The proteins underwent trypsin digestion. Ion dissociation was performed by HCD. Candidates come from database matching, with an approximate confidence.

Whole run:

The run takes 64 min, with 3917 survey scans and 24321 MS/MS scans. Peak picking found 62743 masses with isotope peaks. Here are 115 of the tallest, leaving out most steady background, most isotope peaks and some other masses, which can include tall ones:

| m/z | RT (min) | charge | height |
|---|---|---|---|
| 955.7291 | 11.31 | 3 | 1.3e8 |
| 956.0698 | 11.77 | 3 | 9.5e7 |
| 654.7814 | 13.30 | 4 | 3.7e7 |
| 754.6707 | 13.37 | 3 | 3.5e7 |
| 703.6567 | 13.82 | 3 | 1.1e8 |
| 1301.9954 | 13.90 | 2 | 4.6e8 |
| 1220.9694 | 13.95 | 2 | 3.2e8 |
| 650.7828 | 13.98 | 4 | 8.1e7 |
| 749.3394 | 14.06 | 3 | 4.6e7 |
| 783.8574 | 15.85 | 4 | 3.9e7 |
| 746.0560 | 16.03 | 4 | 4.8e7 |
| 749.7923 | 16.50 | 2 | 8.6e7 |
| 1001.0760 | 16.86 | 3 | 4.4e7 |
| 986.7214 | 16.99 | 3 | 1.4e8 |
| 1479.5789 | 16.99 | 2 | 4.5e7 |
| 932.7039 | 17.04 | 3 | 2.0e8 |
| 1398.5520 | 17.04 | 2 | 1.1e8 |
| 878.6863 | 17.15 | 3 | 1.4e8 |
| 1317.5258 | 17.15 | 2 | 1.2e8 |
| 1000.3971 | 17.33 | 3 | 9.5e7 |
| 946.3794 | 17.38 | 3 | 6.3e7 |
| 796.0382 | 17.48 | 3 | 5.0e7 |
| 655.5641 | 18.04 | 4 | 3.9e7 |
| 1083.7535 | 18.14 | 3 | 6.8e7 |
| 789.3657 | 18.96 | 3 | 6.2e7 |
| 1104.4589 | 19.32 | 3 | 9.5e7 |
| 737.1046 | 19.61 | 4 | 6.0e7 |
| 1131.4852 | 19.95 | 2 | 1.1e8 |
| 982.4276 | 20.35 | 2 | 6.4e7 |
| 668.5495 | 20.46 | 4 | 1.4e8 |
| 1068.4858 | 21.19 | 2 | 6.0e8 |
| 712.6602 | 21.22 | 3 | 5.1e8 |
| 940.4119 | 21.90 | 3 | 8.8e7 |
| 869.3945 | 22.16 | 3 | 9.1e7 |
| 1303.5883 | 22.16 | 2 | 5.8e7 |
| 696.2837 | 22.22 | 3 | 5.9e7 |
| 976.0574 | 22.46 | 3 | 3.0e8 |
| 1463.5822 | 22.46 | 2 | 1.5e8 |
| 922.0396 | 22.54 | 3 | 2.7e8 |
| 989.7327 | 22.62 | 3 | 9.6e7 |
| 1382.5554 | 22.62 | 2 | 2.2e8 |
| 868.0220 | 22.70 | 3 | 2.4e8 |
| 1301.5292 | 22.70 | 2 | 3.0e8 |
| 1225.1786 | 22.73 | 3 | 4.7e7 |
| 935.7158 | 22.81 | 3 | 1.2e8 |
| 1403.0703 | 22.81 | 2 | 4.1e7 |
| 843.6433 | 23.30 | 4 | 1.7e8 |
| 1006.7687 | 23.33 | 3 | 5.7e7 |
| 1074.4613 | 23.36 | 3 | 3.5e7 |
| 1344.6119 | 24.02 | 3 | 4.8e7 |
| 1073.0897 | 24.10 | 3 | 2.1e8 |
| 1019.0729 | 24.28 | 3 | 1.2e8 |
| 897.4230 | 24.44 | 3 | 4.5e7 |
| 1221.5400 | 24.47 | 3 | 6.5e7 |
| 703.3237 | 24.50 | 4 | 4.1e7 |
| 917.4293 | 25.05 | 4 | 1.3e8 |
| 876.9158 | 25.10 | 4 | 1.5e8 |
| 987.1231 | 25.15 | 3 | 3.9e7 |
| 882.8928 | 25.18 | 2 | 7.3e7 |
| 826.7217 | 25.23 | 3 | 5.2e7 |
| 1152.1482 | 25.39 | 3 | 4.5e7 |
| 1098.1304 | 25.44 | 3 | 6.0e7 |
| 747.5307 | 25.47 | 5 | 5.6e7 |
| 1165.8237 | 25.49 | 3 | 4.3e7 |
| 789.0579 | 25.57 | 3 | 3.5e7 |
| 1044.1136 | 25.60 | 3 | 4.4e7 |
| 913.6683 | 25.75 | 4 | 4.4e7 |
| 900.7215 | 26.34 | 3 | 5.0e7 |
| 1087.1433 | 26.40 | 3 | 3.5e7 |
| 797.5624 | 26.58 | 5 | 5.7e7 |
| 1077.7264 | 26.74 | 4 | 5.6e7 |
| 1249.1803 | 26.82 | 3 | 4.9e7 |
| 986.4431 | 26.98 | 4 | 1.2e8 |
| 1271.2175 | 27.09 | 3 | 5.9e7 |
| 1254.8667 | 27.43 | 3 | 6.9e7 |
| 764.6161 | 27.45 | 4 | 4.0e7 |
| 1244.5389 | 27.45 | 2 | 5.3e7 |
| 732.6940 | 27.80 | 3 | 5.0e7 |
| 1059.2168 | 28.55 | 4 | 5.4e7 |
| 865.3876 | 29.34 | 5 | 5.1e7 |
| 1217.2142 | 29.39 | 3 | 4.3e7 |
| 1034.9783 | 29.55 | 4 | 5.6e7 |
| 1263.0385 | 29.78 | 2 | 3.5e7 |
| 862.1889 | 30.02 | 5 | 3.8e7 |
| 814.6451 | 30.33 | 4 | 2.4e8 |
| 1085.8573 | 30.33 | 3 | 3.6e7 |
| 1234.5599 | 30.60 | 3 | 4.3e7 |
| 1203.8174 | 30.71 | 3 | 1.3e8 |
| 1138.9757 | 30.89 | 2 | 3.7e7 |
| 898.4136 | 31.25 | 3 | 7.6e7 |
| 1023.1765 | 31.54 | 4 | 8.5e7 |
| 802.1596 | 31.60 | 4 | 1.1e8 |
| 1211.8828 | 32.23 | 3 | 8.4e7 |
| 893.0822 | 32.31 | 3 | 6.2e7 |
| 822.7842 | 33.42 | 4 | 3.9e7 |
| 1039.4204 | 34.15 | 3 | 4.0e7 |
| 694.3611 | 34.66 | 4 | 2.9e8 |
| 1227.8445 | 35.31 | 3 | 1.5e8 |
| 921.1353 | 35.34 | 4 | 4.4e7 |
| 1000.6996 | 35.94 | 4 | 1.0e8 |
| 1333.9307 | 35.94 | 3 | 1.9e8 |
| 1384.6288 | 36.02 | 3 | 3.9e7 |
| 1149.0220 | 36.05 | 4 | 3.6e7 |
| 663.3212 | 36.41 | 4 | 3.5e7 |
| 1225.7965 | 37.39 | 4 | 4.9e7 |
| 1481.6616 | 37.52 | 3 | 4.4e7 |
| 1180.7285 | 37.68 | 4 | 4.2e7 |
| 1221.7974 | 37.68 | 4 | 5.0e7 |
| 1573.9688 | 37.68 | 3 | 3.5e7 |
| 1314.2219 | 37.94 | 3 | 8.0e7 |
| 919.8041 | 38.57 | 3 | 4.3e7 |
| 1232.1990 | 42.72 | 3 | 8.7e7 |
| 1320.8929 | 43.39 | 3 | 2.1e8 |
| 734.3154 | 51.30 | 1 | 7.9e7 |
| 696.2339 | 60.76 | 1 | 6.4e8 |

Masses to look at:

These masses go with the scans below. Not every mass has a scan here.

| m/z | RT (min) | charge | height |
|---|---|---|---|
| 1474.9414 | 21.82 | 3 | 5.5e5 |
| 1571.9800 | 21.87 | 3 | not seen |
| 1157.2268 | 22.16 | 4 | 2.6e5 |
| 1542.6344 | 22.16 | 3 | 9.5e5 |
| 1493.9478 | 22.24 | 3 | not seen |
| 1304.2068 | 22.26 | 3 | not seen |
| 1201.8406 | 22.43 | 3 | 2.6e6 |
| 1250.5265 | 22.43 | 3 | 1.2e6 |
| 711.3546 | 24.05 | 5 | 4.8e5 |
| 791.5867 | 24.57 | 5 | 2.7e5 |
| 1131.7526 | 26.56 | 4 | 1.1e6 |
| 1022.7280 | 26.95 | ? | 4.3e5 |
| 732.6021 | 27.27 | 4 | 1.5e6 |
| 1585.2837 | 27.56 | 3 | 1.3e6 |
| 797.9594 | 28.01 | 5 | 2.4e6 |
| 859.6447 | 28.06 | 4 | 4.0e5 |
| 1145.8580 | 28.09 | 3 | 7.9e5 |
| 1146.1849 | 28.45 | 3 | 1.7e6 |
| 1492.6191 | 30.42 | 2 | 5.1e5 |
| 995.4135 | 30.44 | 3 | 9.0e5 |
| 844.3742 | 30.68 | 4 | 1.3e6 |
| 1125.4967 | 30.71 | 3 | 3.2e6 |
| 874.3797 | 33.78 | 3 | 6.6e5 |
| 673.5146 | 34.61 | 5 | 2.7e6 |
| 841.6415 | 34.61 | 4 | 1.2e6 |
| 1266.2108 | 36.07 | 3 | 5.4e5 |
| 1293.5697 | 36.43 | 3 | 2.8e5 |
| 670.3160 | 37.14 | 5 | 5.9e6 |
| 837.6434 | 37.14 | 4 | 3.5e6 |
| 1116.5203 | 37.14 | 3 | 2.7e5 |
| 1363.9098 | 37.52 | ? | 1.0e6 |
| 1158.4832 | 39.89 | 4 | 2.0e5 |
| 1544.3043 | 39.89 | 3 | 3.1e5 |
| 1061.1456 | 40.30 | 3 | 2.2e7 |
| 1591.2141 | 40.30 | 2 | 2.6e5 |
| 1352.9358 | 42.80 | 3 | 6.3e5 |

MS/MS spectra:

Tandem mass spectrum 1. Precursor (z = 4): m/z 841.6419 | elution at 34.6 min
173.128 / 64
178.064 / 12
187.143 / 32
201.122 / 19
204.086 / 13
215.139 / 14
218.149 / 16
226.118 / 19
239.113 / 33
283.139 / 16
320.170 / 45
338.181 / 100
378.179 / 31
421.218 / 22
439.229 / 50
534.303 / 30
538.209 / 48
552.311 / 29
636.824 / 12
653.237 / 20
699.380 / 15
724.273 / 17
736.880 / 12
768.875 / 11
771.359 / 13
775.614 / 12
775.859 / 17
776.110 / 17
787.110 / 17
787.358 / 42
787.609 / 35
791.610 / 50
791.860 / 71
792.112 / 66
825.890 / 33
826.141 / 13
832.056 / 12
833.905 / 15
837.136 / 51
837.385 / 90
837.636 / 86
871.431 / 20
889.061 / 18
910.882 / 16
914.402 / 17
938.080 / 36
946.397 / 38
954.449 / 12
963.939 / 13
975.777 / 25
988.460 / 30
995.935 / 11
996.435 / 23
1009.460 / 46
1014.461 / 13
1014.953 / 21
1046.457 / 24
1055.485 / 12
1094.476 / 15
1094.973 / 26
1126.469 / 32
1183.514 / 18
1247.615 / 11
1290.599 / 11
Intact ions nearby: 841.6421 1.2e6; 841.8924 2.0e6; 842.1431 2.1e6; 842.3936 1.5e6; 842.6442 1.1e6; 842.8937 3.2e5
Proposed sequence: SLHTLFGDKLC(cam)TVATLRETYGEM(ox)ADC(cam)C(cam)AK
Assignment confidence: very strong, 99%
What each peak is: 173.128 [a2], 187.143 [internal TL-CO], 201.122 [b2], 215.139 [internal TL], 218.149 [y2], 239.113 [internal HT], 320.170 [b3-H2O], 338.181 [b3], 378.179 [y3], 421.218 [b4-H2O], 439.229 [b4], 534.303 [b5-H2O], 538.209 [y4], 552.311 [b5], 636.824 [b11 2+], 653.237 [y5], 699.380 [b6], 724.273 [y6], 736.880 [b13 2+], 791.610 [y27 4+], 791.860 [y27 4+ M+1], 792.112 [y27 4+ M+2], 837.136 [precursor-H2O 4+], 837.385 [precursor-NH3 4+], 837.636 [precursor-NH3 4+ M+1], 871.431 [b8], 889.061 [y23 3+], 910.882 [y15 2+], 914.402 [y16-CH4SO 2+], 938.080 [y24 3+], 946.397 [y16 2+], 963.939 [y17-CH4SO 2+], 975.777 [y25 3+], 995.935 [y17 2+], 996.435 [y17 2+ M+1], 1009.460 [y26 3+], 1014.461 [y18-CH4SO 2+], 1046.457 [y18 2+], 1094.476 [y19-CH4SO 2+], 1094.973 [y19-CH4SO 2+ M+1], 1126.469 [y19 2+]

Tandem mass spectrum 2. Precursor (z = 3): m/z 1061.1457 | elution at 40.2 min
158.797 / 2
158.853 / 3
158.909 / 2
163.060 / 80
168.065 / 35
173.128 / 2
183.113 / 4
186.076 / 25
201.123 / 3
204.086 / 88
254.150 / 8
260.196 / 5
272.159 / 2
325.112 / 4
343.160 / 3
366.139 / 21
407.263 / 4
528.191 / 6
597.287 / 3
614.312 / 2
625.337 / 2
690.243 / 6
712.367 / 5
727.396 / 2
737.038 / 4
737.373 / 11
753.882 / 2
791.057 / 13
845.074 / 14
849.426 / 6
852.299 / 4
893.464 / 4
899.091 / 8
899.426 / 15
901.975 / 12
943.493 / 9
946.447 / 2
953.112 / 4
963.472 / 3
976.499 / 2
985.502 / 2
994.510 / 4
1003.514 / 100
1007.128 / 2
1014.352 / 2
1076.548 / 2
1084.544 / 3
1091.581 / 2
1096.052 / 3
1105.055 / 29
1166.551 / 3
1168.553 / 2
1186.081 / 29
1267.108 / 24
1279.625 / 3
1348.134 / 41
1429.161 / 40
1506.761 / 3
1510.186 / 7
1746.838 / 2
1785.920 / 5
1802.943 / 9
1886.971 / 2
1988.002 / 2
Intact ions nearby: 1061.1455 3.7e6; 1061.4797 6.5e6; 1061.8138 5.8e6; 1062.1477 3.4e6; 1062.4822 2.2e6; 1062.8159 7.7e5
Proposed sequence: LSALDNLLNHSSMFLK with an N-glycan of about 1378 Da, composition not settled
Assignment confidence: strong, 90%
What each peak is: 168.065 [ox HexNAc-2H2O], 173.128 [a2], 183.113 [b2-H2O], 186.076 [ox HexNAc-H2O], 201.123 [b2], 204.086 [ox HexNAc], 254.150 [b3-H2O], 260.196 [y2], 272.159 [b3], 343.160 [internal LDN], 366.139 [ox HexHexNAc], 407.263 [y3], 528.191 [ox Hex2HexNAc], 597.287 [b6-NH3], 614.312 [b6], 625.337 [y5], 712.367 [y6], 727.396 [b7], 737.038 [Y2 3+], 791.057 [Y3 3+], 845.074 [Y4 3+], 849.426 [y7], 899.091 [Y5 3+], 899.426 [Y5 3+ M+1], 901.975 [Y0 2+], 946.447 [y8-NH3], 963.472 [y8], 1003.514 [Y1 2+], 1076.548 [y9], 1091.581 [b10], 1105.055 [Y2 2+], 1186.081 [Y3 2+], 1267.108 [Y4 2+], 1348.134 [Y5 2+], 1802.943 [Y0]

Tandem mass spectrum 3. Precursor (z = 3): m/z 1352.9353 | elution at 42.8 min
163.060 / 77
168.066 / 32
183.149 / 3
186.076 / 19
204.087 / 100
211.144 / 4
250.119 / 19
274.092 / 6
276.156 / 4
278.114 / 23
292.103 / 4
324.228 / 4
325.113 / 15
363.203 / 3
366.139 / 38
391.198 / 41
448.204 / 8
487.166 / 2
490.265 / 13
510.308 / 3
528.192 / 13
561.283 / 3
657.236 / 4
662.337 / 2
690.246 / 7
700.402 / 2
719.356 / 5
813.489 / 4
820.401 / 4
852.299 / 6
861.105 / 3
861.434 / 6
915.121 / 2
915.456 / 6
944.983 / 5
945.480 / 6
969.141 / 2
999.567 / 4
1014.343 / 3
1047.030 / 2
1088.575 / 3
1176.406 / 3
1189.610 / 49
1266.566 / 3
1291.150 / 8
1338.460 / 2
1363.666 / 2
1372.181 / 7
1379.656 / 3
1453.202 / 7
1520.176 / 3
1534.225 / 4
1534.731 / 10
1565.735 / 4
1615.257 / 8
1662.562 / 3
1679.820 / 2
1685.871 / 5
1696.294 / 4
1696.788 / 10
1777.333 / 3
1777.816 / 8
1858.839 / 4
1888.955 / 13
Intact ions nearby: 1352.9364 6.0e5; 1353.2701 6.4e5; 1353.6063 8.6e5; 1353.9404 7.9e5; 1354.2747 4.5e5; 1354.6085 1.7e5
Proposed sequence: NYIVPILWLNETGTIGDEK, glycosylated (about 1882 Da of glycan, composition uncertain)
Assignment confidence: strong, 90%
What each peak is: 168.066 [ox HexNAc-2H2O], 183.149 [internal PI-CO], 186.076 [ox HexNAc-H2O], 204.087 [ox HexNAc], 211.144 [internal PI], 250.119 [a2], 274.092 [ox NeuAc-H2O], 276.156 [y2], 278.114 [b2], 292.103 [ox NeuAc], 324.228 [internal PIL], 363.203 [a3], 366.139 [ox HexHexNAc], 391.198 [b3], 448.204 [y4], 490.265 [b4], 510.308 [internal PILW], 528.192 [ox Hex2HexNAc], 561.283 [y5], 657.236 [ox HexHexNAcNeuAc], 662.337 [y6], 700.402 [b6], 719.356 [y7], 813.489 [b7], 820.401 [y8], 861.105 [Y2 3+], 861.434 [Y2 3+ M+1], 915.121 [Y3 3+], 915.456 [Y3 3+ M+1], 969.141 [Y4 3+], 999.567 [b8], 1189.610 [Y1 2+], 1291.150 [Y2 2+], 1372.181 [Y3 2+], 1453.202 [Y4 2+], 1534.225 [Y5 2+], 1534.731 [Y5 2+ M+1], 1685.871 [y15]

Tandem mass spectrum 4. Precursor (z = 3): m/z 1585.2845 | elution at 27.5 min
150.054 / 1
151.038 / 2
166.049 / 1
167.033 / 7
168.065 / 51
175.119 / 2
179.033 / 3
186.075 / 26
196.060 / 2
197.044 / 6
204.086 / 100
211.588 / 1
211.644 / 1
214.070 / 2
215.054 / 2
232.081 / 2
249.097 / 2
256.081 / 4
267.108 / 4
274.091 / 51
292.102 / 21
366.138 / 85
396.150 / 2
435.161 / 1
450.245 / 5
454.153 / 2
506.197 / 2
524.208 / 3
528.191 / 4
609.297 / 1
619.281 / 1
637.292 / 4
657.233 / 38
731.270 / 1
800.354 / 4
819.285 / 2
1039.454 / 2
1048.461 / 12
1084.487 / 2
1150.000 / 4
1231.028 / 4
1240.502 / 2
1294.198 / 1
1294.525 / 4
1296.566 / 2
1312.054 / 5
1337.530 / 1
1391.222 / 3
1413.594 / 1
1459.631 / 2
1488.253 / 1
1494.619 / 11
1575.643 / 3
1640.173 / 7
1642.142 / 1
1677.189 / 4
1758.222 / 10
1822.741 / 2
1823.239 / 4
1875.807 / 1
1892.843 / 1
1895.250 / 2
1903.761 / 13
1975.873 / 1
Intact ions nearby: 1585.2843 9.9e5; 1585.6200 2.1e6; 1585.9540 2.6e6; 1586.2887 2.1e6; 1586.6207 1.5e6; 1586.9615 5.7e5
Proposed sequence: EHEGAIYPDN(HexNAc5Hex6NeuAc3)TTDFQR
Assignment confidence: strong, 90%
What each peak is: 168.065 [ox HexNAc-2H2O], 175.119 [y1], 186.075 [ox HexNAc-H2O], 204.086 [ox HexNAc], 249.097 [b2-H2O], 267.108 [b2], 274.091 [ox NeuAc-H2O], 292.102 [ox NeuAc], 366.138 [ox HexHexNAc], 396.150 [b3], 435.161 [b4-H2O], 450.245 [y3], 506.197 [b5-H2O], 524.208 [b5], 528.191 [ox Hex2HexNAc], 609.297 [a6], 619.281 [b6-H2O], 637.292 [b6], 657.233 [ox HexHexNAcNeuAc], 800.354 [b7], 1048.461 [Y1 2+], 1150.000 [Y2 2+], 1231.028 [Y3 2+], 1312.054 [Y4 2+], 1892.843 [Y0]

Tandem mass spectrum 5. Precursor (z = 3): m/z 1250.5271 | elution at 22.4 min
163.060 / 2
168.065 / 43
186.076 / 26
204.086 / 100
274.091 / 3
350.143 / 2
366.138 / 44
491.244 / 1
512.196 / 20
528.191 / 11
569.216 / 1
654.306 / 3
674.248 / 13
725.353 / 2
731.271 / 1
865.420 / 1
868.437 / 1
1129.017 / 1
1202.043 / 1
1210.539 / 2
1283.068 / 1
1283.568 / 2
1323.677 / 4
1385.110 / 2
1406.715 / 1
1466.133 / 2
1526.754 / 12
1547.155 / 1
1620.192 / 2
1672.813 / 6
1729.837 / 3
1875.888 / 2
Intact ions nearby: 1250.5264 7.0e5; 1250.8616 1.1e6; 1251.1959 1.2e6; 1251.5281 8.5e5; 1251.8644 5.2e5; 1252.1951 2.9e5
Proposed sequence: IVNETLYENTK, glycosylated (about 2426 Da of glycan, composition uncertain)
Assignment confidence: strong, 90%
What each peak is: 168.065 [ox HexNAc-2H2O], 186.076 [ox HexNAc-H2O], 204.086 [ox HexNAc], 366.138 [ox HexHexNAc], 491.244 [y4], 512.196 [ox HexHexNAcFuc], 528.191 [ox Hex2HexNAc], 654.306 [y5], 865.420 [Y2 2+], 868.437 [y7], 1323.677 [Y0], 1526.754 [Y1], 1672.813 [Y1+Fuc], 1729.837 [Y2], 1875.888 [Y2+Fuc]

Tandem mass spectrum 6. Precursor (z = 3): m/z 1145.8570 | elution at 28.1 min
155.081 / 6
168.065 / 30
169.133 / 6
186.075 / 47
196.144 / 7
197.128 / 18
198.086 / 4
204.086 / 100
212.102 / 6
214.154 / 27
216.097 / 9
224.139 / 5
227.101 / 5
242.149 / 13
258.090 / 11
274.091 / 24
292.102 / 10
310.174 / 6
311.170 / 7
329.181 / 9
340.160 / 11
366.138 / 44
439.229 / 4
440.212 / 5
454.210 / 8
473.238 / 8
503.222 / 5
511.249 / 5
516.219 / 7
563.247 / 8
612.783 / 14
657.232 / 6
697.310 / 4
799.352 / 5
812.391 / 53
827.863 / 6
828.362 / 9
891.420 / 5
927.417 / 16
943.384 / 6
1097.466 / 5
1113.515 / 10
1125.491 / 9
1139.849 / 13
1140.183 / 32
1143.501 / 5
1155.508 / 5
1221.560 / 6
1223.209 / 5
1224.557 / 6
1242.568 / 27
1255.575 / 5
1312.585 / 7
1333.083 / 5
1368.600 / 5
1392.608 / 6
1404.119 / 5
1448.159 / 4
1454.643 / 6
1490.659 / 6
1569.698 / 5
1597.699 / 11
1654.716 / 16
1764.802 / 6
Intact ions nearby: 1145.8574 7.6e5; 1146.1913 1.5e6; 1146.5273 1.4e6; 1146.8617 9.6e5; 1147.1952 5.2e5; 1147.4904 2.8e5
Proposed sequence: QLSQATAAATNHTTDNGVGPEEESVDPNQYYK
Assignment confidence: strong, 90%
What each peak is: 155.081 [internal GP], 198.086 [internal SQ-H2O], 212.102 [internal PN], 214.154 [a2], 216.097 [internal SQ], 224.139 [b2-H2O], 227.101 [internal PE], 242.149 [b2], 310.174 [y2], 311.170 [b3-H2O], 329.181 [b3], 340.160 [internal HTT], 439.229 [b4-H2O], 440.212 [b4-NH3], 473.238 [y3], 503.222 [internal PNQY], 511.249 [b5-NH3], 612.783 [y10-H2O 2+], 799.352 [y13 2+], 812.391 [y6], 827.863 [y14 2+], 828.362 [y14 2+ M+1], 891.420 [b18 2+], 927.417 [y7], 1113.515 [y9], 1139.849 [precursor-H2O 3+], 1140.183 [precursor-NH3 3+], 1224.557 [y10-H2O], 1242.568 [y10], 1312.585 [b26 2+], 1333.083 [y24 2+], 1368.600 [y25 2+], 1404.119 [y26 2+], 1454.643 [y27 2+], 1597.699 [y13], 1654.716 [y14], 1764.802 [b18-NH3]

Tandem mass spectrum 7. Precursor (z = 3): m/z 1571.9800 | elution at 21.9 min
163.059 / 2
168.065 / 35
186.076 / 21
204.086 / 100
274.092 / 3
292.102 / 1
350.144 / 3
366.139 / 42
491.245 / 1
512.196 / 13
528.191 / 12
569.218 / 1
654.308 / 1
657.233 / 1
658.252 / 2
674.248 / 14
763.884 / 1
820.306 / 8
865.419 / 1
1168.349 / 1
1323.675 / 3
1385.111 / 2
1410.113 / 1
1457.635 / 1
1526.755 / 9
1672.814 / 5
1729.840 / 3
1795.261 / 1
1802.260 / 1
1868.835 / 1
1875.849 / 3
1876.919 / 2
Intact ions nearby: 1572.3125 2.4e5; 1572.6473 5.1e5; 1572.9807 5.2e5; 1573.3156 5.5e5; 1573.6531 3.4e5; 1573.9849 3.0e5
Proposed sequence: IVNETLYENTK with an N-glycan of about 3389 Da, composition not settled, taking the precursor as the M+1 isotope peak
Assignment confidence: strong, 90%
What each peak is: 168.065 [ox HexNAc-2H2O], 186.076 [ox HexNAc-H2O], 204.086 [ox HexNAc], 274.092 [ox NeuAc-H2O], 292.102 [ox NeuAc], 366.139 [ox HexHexNAc], 491.245 [y4], 512.196 [ox HexHexNAcFuc], 528.191 [ox Hex2HexNAc], 654.308 [y5], 657.233 [ox HexHexNAcNeuAc], 763.884 [Y1 2+], 865.419 [Y2 2+], 1323.675 [Y0], 1526.755 [Y1], 1672.814 [Y1+Fuc], 1729.840 [Y2]

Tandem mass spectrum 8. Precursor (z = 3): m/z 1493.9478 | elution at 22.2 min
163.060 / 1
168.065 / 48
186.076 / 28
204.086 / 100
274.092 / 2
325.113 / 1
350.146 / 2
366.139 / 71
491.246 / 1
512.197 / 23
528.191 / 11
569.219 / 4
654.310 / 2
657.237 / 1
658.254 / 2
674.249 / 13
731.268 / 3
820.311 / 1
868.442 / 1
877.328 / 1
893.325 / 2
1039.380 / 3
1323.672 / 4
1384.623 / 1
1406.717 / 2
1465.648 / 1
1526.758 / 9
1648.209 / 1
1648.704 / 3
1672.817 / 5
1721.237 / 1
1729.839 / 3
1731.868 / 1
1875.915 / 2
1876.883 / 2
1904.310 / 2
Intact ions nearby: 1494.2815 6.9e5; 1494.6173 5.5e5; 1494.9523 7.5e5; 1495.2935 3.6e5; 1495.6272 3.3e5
Proposed sequence: IVNETLYENTK plus an N-glycan near 3156 Da; its composition is open
Assignment confidence: strong, 90%
What each peak is: 168.065 [ox HexNAc-2H2O], 186.076 [ox HexNAc-H2O], 204.086 [ox HexNAc], 366.139 [ox HexHexNAc], 491.246 [y4], 512.197 [ox HexHexNAcFuc], 528.191 [ox Hex2HexNAc], 654.310 [y5], 868.442 [y7], 1323.672 [Y0], 1526.758 [Y1], 1672.817 [Y1+Fuc], 1729.839 [Y2], 1875.915 [Y2+Fuc]

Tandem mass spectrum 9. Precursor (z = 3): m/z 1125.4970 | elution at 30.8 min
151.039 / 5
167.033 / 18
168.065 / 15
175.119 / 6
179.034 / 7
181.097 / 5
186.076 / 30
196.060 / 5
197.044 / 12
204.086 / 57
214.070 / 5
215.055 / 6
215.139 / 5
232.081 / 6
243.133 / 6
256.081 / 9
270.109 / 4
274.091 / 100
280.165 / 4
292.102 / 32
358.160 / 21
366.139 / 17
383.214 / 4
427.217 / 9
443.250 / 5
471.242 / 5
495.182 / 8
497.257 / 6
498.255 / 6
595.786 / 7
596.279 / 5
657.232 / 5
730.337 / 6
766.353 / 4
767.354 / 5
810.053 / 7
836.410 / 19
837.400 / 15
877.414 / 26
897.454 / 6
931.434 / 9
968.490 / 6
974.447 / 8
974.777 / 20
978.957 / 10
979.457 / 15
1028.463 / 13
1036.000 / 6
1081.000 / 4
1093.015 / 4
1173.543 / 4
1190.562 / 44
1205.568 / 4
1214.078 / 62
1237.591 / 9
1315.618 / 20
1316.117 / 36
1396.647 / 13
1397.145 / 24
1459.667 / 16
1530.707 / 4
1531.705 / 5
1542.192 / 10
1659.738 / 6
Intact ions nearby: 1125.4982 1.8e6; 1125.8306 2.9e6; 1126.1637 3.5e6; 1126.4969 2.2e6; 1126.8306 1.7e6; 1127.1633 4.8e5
Proposed sequence: LEDLPT(O-HexNAc1Hex1NeuAc2)VEAPGDPQEPQNNAHR
Assignment confidence: strong, 90%
What each peak is: 168.065 [ox HexNAc-2H2O], 175.119 [y1], 186.076 [ox HexNAc-H2O], 204.086 [ox HexNAc], 215.139 [a2], 243.133 [b2], 270.109 [internal PGD], 274.091 [ox NeuAc-H2O], 292.102 [ox NeuAc], 358.160 [b3], 366.139 [ox HexHexNAc], 383.214 [y3], 427.217 [internal DLPT], 443.250 [a4], 471.242 [b4], 497.257 [y4], 498.255 [internal PTVEA], 595.786 [y10 2+], 657.232 [ox HexHexNAcNeuAc], 730.337 [y13 2+], 836.410 [y7], 877.414 [Y1 3+], 897.454 [b8], 968.490 [b9], 978.957 [y18 2+], 979.457 [y18 2+ M+1], 1093.015 [y20 2+], 1173.543 [y10-NH3], 1190.562 [y10], 1214.078 [Y0 2+], 1237.591 [b12], 1315.618 [Y1 2+], 1316.117 [Y1 2+ M+1], 1459.667 [y13], 1530.707 [y14], 1531.705 [y14 M+1], 1659.738 [y15]

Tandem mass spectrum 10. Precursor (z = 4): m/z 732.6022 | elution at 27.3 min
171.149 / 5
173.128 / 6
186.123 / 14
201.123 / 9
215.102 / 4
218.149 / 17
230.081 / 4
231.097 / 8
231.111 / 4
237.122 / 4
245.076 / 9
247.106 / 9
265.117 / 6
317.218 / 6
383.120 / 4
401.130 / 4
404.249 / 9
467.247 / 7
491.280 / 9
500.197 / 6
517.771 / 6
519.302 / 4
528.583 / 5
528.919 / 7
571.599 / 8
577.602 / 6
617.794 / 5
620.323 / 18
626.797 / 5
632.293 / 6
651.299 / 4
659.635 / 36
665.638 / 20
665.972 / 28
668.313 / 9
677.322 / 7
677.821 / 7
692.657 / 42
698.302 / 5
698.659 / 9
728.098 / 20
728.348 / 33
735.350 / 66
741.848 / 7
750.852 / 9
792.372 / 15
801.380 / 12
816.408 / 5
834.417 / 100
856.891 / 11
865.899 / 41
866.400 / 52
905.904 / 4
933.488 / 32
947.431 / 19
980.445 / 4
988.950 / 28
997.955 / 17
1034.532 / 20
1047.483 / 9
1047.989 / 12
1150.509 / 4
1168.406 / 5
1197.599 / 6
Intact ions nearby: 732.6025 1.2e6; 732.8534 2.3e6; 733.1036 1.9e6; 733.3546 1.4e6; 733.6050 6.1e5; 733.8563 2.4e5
Proposed sequence: GKPVHHFM(ox)NTSTFTEYTVVDESSVAK
Assignment confidence: very strong, 99%
What each peak is: 186.123 [b2], 201.123 [y2-NH3], 215.102 [internal VD], 218.149 [y2], 231.097 [internal TE], 237.122 [internal YT-CO], 245.076 [internal DE], 247.106 [internal YT-H2O], 265.117 [internal YT], 317.218 [y3], 404.249 [y4], 467.247 [y9 2+], 491.280 [y5], 517.771 [y10 2+], 519.302 [b5], 577.602 [b15 3+], 617.794 [b11-H2O 2+], 620.323 [y6], 626.797 [b11 2+], 665.638 [b17 3+], 665.972 [b17 3+ M+1], 668.313 [b12-H2O 2+], 677.322 [b12 2+], 677.821 [b12 2+ M+1], 698.659 [b18 3+], 728.098 [precursor-H2O 4+], 728.348 [precursor-NH3 4+], 735.350 [y7], 741.848 [b13-H2O 2+], 750.852 [b13 2+], 792.372 [b14-H2O 2+], 801.380 [b14 2+], 816.408 [y8-H2O], 834.417 [y8], 856.891 [b15-H2O 2+], 865.899 [b15 2+], 866.400 [b15 2+ M+1], 933.488 [y9], 947.431 [b16 2+], 988.950 [b17-H2O 2+], 997.955 [b17 2+], 1034.532 [y10], 1047.483 [b18 2+], 1047.989 [b18 2+ M+1], 1197.599 [y11]

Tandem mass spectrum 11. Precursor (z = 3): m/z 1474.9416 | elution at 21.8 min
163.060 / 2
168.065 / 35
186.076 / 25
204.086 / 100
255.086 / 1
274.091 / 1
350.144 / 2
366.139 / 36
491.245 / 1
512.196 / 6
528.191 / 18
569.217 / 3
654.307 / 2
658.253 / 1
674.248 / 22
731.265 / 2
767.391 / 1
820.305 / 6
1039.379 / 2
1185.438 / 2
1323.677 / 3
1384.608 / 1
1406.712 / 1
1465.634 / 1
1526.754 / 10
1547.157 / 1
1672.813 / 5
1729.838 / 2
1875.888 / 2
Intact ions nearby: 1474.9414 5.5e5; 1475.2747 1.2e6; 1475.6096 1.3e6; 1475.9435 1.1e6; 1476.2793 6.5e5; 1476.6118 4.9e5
Proposed sequence: IVNETLYENTK plus an N-glycan near 3098 Da; its composition is open, taking the precursor as the M+1 isotope peak
Assignment confidence: strong, 90%
What each peak is: 168.065 [ox HexNAc-2H2O], 186.076 [ox HexNAc-H2O], 204.086 [ox HexNAc], 274.091 [ox NeuAc-H2O], 366.139 [ox HexHexNAc], 491.245 [y4], 512.196 [ox HexHexNAcFuc], 528.191 [ox Hex2HexNAc], 654.307 [y5], 767.391 [y6], 1323.677 [Y0], 1526.754 [Y1], 1672.813 [Y1+Fuc], 1729.838 [Y2], 1875.888 [Y2+Fuc]

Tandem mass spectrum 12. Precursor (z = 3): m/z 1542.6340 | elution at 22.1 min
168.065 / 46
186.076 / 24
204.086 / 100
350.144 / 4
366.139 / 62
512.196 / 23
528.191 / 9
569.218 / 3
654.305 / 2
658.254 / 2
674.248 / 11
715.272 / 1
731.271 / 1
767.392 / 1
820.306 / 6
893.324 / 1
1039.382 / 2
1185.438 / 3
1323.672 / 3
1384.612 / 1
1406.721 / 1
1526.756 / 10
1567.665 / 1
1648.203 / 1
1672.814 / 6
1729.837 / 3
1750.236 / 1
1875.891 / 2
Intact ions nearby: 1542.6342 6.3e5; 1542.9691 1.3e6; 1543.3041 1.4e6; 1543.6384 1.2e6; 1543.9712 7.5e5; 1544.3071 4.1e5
Proposed sequence: IVNETLYENTK plus an N-glycan near 3301 Da; its composition is open, taking the precursor as the M+1 isotope peak
Assignment confidence: strong, 90%
What each peak is: 168.065 [ox HexNAc-2H2O], 186.076 [ox HexNAc-H2O], 204.086 [ox HexNAc], 366.139 [ox HexHexNAc], 512.196 [ox HexHexNAcFuc], 528.191 [ox Hex2HexNAc], 654.305 [y5], 767.392 [y6], 1323.672 [Y0], 1526.756 [Y1], 1672.814 [Y1+Fuc], 1729.837 [Y2], 1875.891 [Y2+Fuc]

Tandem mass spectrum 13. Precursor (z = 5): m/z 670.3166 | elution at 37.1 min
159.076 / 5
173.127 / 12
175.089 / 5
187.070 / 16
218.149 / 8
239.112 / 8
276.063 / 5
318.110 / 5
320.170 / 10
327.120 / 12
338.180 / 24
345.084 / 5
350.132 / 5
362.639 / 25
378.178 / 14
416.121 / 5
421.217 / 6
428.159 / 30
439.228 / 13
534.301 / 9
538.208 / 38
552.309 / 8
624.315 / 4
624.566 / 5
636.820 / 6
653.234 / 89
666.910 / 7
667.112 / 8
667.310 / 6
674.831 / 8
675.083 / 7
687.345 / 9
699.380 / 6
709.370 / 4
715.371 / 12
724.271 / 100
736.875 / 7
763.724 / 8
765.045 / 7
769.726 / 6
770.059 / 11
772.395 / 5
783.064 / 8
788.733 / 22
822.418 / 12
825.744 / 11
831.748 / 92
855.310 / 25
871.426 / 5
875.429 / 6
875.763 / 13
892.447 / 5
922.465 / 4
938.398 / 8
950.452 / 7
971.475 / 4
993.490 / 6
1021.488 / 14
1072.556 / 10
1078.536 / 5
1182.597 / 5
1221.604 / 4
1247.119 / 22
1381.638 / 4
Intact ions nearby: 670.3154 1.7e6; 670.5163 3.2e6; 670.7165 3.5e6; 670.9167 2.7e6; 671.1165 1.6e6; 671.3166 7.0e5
Against scan 1, this peptide measures about 15.99 Da lighter. The peaks in common include scan 1's b8, b11 2+, b13 2+, y2, y3, y4, y5 and y6. Shifted by that mass, divided by the ion's charge: that scan's y16 2+ to 938.398.
Proposed sequence: SLHTLFGDKLC(cam)TVATLRETYGEMADC(cam)C(cam)AK
Assignment confidence: very strong, 99%
What each peak is: 159.076 [internal GE-CO], 173.127 [a2], 187.070 [internal GE], 218.149 [y2], 239.112 [internal HT], 276.063 [internal DC(cam)], 318.110 [internal GEM], 320.170 [b3-H2O], 327.120 [y5 2+], 338.180 [b3], 350.132 [internal YGE], 362.639 [y6 2+], 378.178 [y3], 421.217 [b4-H2O], 428.159 [y7 2+], 439.228 [b4], 534.301 [b5-H2O], 538.208 [y4], 552.309 [b5], 636.820 [b11 2+], 653.234 [y5], 666.910 [precursor-NH3 5+], 667.112 [precursor-NH3 5+ M+1], 667.310 [precursor-NH3 5+ M+2], 687.345 [b12 2+], 699.380 [b6], 715.371 [b19 3+], 724.271 [y6], 736.875 [b13 2+], 769.726 [b20 3+], 770.059 [b20 3+ M+1], 772.395 [b14 2+], 788.733 [b21 3+], 831.748 [b22 3+], 855.310 [y7], 871.426 [b8], 875.429 [b23 3+], 875.763 [b23 3+ M+1], 938.398 [y16 2+], 1072.556 [b19 2+], 1182.597 [b21 2+], 1247.119 [b22 2+]

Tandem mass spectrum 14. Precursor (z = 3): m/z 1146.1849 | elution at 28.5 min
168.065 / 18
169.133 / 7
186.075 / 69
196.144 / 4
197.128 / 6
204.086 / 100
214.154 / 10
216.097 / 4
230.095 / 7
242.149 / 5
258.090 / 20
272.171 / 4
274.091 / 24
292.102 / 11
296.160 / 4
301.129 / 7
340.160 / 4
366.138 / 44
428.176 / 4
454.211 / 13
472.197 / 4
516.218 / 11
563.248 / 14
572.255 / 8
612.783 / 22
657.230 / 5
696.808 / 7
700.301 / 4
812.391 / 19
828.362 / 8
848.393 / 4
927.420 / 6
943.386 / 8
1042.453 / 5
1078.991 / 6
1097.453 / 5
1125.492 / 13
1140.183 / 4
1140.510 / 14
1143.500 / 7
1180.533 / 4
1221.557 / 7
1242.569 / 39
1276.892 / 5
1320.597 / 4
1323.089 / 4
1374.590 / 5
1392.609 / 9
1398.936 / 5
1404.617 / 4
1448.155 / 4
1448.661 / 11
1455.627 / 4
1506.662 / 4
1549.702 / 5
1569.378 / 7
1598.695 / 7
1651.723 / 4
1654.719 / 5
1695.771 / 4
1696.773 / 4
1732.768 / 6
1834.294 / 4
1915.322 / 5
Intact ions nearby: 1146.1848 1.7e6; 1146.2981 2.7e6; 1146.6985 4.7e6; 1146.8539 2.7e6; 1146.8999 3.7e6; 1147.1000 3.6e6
Proposed sequence: QLSQATAAATNHTTDN(deam)GVGPEEESVDPNQYYK
Assignment confidence: weak, 50%
Other contenders: QLSQATAAATN(deam)HTTDNGVGPEEESVDPNQYYK (very weak, 10%)
The doubt is over which residue is modified.
What each peak is, assuming the first: 214.154 [a2], 242.149 [b2], 612.783 [y10-H2O 2+], 812.391 [y6], 927.420 [y7], 1140.183 [precursor-H2O 3+], 1140.510 [precursor-NH3 3+], 1242.569 [y10], 1404.617 [y26 2+], 1654.719 [y14]

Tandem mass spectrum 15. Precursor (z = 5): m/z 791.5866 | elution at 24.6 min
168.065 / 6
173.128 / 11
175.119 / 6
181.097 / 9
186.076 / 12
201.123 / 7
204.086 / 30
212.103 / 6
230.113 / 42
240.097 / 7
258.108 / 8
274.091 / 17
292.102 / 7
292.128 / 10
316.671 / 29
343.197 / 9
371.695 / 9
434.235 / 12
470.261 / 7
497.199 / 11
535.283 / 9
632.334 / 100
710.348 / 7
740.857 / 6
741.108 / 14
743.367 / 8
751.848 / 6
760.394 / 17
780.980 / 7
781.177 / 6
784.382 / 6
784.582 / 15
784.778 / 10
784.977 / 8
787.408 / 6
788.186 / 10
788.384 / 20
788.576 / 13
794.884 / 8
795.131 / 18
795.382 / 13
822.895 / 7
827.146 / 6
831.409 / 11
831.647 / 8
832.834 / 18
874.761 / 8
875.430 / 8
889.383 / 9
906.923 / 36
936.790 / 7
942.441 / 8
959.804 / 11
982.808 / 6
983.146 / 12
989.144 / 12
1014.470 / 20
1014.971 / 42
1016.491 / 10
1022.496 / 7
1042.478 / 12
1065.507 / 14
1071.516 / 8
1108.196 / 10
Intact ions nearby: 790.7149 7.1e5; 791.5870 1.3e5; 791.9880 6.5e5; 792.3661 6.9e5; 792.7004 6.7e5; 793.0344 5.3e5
Proposed sequence: TVATTRPTPH(cam)PTGAQTQTTFTTHMPSASTEQPTATSR
Assignment confidence: very weak, 30%
What each peak is: 173.128 [a2], 175.119 [y1], 201.123 [b2], 212.103 [internal TGA-H2O], 230.113 [internal TGA], 316.671 [y6 2+], 371.695 [y7-H2O 2+], 434.235 [y4], 535.283 [y5], 632.334 [y6], 743.367 [y7-NH3], 760.394 [y7], 787.408 [b15 2+], 788.186 [precursor-NH3 5+], 788.384 [precursor-NH3 5+ M+1], 874.761 [b24 3+], 959.804 [b27 3+], 1022.496 [b29 3+], 1065.507 [b30 3+], 1108.196 [b31 3+]

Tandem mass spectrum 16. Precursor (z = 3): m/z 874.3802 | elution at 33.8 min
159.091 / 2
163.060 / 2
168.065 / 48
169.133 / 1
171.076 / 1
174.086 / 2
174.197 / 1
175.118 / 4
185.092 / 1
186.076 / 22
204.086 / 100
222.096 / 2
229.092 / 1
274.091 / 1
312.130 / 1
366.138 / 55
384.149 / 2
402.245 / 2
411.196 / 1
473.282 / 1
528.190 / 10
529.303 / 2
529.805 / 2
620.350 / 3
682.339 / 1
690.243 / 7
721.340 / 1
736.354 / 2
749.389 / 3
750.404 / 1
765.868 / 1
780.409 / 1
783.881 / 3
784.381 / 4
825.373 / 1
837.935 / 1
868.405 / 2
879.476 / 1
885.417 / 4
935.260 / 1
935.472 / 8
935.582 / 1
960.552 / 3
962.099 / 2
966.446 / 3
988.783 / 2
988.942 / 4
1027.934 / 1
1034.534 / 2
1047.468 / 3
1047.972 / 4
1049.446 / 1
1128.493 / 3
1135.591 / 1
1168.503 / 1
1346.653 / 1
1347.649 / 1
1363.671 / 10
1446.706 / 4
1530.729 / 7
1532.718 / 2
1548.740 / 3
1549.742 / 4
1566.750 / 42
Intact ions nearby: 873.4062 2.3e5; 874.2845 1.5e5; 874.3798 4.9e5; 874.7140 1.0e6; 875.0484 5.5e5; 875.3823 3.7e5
Proposed sequence: N(HexNAc3Hex4)NTVWEFANIR
Assignment confidence: strong, 90%
What each peak is: 159.091 [imm(W)], 168.065 [ox HexNAc-2H2O], 175.118 [y1], 186.076 [ox HexNAc-H2O], 204.086 [ox HexNAc], 229.092 [b2], 312.130 [b3-H2O], 366.138 [ox HexHexNAc], 402.245 [y3], 411.196 [b4-H2O], 473.282 [y4], 528.190 [ox Hex2HexNAc], 620.350 [y5], 682.339 [Y0 2+], 749.389 [y6], 783.881 [Y1 2+], 784.381 [Y1 2+ M+1], 885.417 [Y2 2+], 935.472 [y7], 966.446 [Y3 2+], 1034.534 [y8], 1047.468 [Y4 2+], 1047.972 [Y4 2+ M+1], 1128.493 [Y5 2+], 1135.591 [y9], 1363.671 [Y0], 1566.750 [Y1]

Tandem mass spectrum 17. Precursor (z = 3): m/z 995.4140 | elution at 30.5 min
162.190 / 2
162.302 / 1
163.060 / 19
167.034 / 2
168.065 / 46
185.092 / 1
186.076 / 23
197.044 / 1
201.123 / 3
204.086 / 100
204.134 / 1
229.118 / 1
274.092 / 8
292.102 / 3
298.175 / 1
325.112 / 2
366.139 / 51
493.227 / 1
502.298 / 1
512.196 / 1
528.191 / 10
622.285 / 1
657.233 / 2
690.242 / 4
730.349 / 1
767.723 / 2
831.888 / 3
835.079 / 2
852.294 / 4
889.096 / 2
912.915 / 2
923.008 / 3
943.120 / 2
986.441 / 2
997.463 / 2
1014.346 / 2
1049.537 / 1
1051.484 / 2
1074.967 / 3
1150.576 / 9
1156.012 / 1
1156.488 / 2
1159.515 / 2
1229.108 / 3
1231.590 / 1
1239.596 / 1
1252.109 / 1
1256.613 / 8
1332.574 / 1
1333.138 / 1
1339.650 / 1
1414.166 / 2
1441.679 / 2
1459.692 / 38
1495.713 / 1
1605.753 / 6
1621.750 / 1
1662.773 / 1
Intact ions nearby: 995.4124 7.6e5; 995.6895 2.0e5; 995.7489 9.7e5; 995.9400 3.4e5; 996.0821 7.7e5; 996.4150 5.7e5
Proposed sequence: DIYTFDGALNK with an N-glycan of about 1728 Da, composition not settled
Assignment confidence: strong, 90%
What each peak is: 168.065 [ox HexNAc-2H2O], 186.076 [ox HexNAc-H2O], 201.123 [a2], 204.086 [ox HexNAc], 229.118 [b2], 366.139 [ox HexHexNAc], 493.227 [b4], 502.298 [y5], 512.196 [ox HexHexNAcFuc], 528.191 [ox Hex2HexNAc], 622.285 [b5-H2O], 730.349 [Y1 2+], 831.888 [Y2 2+], 912.915 [Y3 2+], 1074.967 [Y5 2+], 1256.613 [Y0], 1459.692 [Y1], 1605.753 [Y1+Fuc], 1662.773 [Y2]

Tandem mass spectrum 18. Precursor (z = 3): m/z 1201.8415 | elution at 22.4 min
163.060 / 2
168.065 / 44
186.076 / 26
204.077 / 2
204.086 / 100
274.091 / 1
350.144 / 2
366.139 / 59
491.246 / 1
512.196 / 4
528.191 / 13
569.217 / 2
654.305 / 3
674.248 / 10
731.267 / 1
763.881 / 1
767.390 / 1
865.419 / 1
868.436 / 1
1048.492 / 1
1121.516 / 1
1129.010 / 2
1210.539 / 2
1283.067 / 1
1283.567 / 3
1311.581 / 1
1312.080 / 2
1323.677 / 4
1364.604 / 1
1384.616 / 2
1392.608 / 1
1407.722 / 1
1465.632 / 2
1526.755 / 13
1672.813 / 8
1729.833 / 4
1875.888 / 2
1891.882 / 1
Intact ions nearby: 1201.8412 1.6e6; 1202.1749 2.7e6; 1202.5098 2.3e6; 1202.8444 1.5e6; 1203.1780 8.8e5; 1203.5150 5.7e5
Proposed sequence: IVNETLYENTK with an N-glycan of about 2280 Da, composition not settled
Assignment confidence: strong, 90%
What each peak is: 168.065 [ox HexNAc-2H2O], 186.076 [ox HexNAc-H2O], 204.086 [ox HexNAc], 366.139 [ox HexHexNAc], 491.246 [y4], 512.196 [ox HexHexNAcFuc], 528.191 [ox Hex2HexNAc], 654.305 [y5], 763.881 [Y1 2+], 767.390 [y6], 865.419 [Y2 2+], 868.436 [y7], 1323.677 [Y0], 1526.755 [Y1], 1672.813 [Y1+Fuc], 1729.833 [Y2], 1875.888 [Y2+Fuc], 1891.882 [Y3]

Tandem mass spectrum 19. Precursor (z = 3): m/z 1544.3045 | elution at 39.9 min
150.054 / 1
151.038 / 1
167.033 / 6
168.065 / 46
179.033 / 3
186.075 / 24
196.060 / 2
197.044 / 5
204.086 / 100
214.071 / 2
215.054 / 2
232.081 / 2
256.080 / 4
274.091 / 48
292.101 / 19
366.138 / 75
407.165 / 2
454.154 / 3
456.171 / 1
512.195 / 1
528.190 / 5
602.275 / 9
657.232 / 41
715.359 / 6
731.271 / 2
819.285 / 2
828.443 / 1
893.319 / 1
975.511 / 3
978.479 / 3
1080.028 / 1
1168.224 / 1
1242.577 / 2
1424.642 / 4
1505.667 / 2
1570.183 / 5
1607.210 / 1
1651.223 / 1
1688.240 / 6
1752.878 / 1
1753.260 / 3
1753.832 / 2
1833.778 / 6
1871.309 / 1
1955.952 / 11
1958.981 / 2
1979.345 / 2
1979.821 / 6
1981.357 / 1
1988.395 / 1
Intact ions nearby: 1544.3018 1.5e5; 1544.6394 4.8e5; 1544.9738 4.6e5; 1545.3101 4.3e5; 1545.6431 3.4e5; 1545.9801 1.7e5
Proposed sequence: YTGN(HexNAc5Hex7Fuc1NeuAc2)ASALFILPDQDK
Assignment confidence: strong, 90%
What each peak is: 168.065 [ox HexNAc-2H2O], 186.075 [ox HexNAc-H2O], 204.086 [ox HexNAc], 274.091 [ox NeuAc-H2O], 292.101 [ox NeuAc], 366.138 [ox HexHexNAc], 456.171 [internal PDQD], 512.195 [ox HexHexNAcFuc], 528.190 [ox Hex2HexNAc], 602.275 [y5], 657.232 [ox HexHexNAcNeuAc], 715.359 [y6], 828.443 [y7], 975.511 [y8], 978.479 [Y1 2+], 1080.028 [Y2 2+], 1752.878 [Y0], 1955.952 [Y1]

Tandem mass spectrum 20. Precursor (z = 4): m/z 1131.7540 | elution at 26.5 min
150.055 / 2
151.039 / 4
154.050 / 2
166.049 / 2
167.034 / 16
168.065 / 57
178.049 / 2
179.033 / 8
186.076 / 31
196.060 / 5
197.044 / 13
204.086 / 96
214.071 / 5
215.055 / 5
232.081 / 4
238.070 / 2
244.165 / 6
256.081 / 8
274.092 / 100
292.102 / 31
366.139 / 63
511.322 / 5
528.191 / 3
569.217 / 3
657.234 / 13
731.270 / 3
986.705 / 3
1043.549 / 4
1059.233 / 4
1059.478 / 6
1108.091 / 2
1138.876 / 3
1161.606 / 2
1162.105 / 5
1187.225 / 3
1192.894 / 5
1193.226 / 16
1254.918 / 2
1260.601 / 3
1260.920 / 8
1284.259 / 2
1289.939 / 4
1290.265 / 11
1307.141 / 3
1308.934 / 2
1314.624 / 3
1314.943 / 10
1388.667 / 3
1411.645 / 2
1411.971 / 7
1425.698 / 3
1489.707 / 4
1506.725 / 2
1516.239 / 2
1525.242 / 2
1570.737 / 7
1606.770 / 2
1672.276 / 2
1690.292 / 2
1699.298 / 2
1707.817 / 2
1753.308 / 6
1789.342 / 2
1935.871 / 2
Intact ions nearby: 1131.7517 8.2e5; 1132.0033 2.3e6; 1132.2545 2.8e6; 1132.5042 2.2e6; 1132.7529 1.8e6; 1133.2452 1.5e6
Proposed sequence: unidentified

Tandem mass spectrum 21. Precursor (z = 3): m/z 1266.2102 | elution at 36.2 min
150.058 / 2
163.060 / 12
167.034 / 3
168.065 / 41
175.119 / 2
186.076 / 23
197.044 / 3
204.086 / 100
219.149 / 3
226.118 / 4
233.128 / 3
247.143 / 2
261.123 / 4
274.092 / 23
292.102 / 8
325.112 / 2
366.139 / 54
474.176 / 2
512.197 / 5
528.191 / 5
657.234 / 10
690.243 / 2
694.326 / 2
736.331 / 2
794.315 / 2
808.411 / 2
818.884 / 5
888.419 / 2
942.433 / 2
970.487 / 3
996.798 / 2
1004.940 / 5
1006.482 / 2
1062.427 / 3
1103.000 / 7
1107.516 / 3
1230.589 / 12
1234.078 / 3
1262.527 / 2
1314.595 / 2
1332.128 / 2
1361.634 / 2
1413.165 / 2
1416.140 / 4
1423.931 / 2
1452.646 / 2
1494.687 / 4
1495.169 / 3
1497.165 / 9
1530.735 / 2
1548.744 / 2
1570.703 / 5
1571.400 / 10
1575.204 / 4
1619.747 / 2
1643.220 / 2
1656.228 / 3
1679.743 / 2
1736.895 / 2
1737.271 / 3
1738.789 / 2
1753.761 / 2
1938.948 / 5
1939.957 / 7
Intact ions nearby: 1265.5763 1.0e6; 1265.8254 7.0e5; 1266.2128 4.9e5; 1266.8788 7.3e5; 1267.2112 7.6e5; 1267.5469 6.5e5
Proposed sequence: none found

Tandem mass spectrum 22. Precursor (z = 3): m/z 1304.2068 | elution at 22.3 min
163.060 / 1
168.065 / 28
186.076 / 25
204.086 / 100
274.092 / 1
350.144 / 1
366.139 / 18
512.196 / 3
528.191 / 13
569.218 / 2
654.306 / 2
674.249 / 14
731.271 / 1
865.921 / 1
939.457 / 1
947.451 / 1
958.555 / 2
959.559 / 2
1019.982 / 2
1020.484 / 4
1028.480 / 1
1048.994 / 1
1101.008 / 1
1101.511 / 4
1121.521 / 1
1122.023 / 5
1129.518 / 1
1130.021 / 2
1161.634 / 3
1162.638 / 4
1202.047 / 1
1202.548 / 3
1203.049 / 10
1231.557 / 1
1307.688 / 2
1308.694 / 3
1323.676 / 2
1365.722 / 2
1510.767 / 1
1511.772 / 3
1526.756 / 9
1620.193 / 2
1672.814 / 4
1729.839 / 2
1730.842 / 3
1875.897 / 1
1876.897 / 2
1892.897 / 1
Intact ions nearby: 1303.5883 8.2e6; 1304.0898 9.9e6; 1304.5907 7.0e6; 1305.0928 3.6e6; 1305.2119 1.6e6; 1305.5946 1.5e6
Proposed sequence: no peptide assigned

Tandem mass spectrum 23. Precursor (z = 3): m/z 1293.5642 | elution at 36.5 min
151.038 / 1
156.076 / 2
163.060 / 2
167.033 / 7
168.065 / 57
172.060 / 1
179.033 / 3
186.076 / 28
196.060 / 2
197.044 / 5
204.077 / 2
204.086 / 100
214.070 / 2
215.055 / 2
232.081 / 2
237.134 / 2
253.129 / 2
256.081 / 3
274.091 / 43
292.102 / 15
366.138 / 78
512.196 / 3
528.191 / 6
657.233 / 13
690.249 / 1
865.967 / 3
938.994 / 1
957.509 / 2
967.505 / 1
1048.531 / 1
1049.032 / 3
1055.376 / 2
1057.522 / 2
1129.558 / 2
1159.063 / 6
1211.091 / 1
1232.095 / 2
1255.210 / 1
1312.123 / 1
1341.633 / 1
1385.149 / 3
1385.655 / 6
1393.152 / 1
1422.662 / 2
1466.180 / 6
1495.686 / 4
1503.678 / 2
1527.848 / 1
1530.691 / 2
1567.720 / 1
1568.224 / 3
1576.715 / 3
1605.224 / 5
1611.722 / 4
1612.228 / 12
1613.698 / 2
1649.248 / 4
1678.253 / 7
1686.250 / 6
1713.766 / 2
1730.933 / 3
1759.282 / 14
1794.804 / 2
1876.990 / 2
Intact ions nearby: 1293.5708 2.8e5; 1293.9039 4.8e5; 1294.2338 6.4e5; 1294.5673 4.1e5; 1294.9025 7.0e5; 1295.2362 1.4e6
Proposed sequence: no reliable match

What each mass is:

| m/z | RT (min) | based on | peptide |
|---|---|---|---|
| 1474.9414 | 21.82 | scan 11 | IVNETLYENTK, glycosylated (about 3098 Da of glycan, composition uncertain), taking the precursor as the M+1 isotope peak |
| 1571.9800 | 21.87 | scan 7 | IVNETLYENTK plus an N-glycan near 3389 Da; its composition is open, taking the precursor as the M+1 isotope peak |
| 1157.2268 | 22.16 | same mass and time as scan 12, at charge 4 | IVNETLYENTK with an N-glycan of about 3301 Da, composition not settled, taking the precursor as the M+1 isotope peak |
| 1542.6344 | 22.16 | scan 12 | IVNETLYENTK plus an N-glycan near 3301 Da; its composition is open, taking the precursor as the M+1 isotope peak |
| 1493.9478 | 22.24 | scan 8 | IVNETLYENTK plus an N-glycan near 3156 Da; its composition is open |
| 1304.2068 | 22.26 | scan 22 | unassigned |
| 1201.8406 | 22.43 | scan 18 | IVNETLYENTK with an N-glycan of about 2280 Da, composition not settled |
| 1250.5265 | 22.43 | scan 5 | IVNETLYENTK, glycosylated (about 2426 Da of glycan, composition uncertain) |
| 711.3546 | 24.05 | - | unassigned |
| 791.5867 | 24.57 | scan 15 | TVATTRPTPH(cam)PTGAQTQTTFTTHMPSASTEQPTATSR (only a guess) |
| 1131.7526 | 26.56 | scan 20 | unassigned |
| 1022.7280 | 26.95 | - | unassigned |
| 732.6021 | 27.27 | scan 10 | GKPVHHFM(ox)NTSTFTEYTVVDESSVAK |
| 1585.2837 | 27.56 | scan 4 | EHEGAIYPDN(HexNAc5Hex6NeuAc3)TTDFQR |
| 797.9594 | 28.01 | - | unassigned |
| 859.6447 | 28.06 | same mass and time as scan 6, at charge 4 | QLSQATAAATNHTTDNGVGPEEESVDPNQYYK |
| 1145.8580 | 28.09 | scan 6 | QLSQATAAATNHTTDNGVGPEEESVDPNQYYK |
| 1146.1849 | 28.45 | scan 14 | QLSQATAAATNHTTDN(deam)GVGPEEESVDPNQYYK (only a guess) |
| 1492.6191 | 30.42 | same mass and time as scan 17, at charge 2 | DIYTFDGALNK, glycosylated (about 1728 Da of glycan, composition uncertain) |
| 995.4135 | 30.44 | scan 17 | DIYTFDGALNK plus an N-glycan near 1728 Da; its composition is open |
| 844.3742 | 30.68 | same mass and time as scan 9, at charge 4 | LEDLPT(O-HexNAc1Hex1NeuAc2)VEAPGDPQEPQNNAHR |
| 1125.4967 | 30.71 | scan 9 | LEDLPT(O-HexNAc1Hex1NeuAc2)VEAPGDPQEPQNNAHR |
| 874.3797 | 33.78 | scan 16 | N(HexNAc3Hex4)NTVWEFANIR |
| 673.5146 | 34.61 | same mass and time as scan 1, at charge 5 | SLHTLFGDKLC(cam)TVATLRETYGEM(ox)ADC(cam)C(cam)AK |
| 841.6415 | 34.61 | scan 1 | SLHTLFGDKLC(cam)TVATLRETYGEM(ox)ADC(cam)C(cam)AK |
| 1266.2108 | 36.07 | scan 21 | unassigned |
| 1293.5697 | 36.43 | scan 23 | unassigned |
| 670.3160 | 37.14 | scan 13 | SLHTLFGDKLC(cam)TVATLRETYGEMADC(cam)C(cam)AK |
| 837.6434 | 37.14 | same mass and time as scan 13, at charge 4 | SLHTLFGDKLC(cam)TVATLRETYGEMADC(cam)C(cam)AK |
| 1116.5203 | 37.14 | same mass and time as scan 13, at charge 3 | SLHTLFGDKLC(cam)TVATLRETYGEMADC(cam)C(cam)AK |
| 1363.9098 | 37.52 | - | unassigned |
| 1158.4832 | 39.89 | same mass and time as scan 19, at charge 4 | YTGN(HexNAc5Hex7Fuc1NeuAc2)ASALFILPDQDK |
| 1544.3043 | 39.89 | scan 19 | YTGN(HexNAc5Hex7Fuc1NeuAc2)ASALFILPDQDK |
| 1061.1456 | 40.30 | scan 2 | LSALDNLLNHSSMFLK carrying about 1378 Da of N-glycan of unsettled composition |
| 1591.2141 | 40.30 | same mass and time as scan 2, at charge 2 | LSALDNLLNHSSMFLK plus an N-glycan near 1378 Da; its composition is open |
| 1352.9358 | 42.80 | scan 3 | NYIVPILWLNETGTIGDEK carrying about 1882 Da of N-glycan of unsettled composition |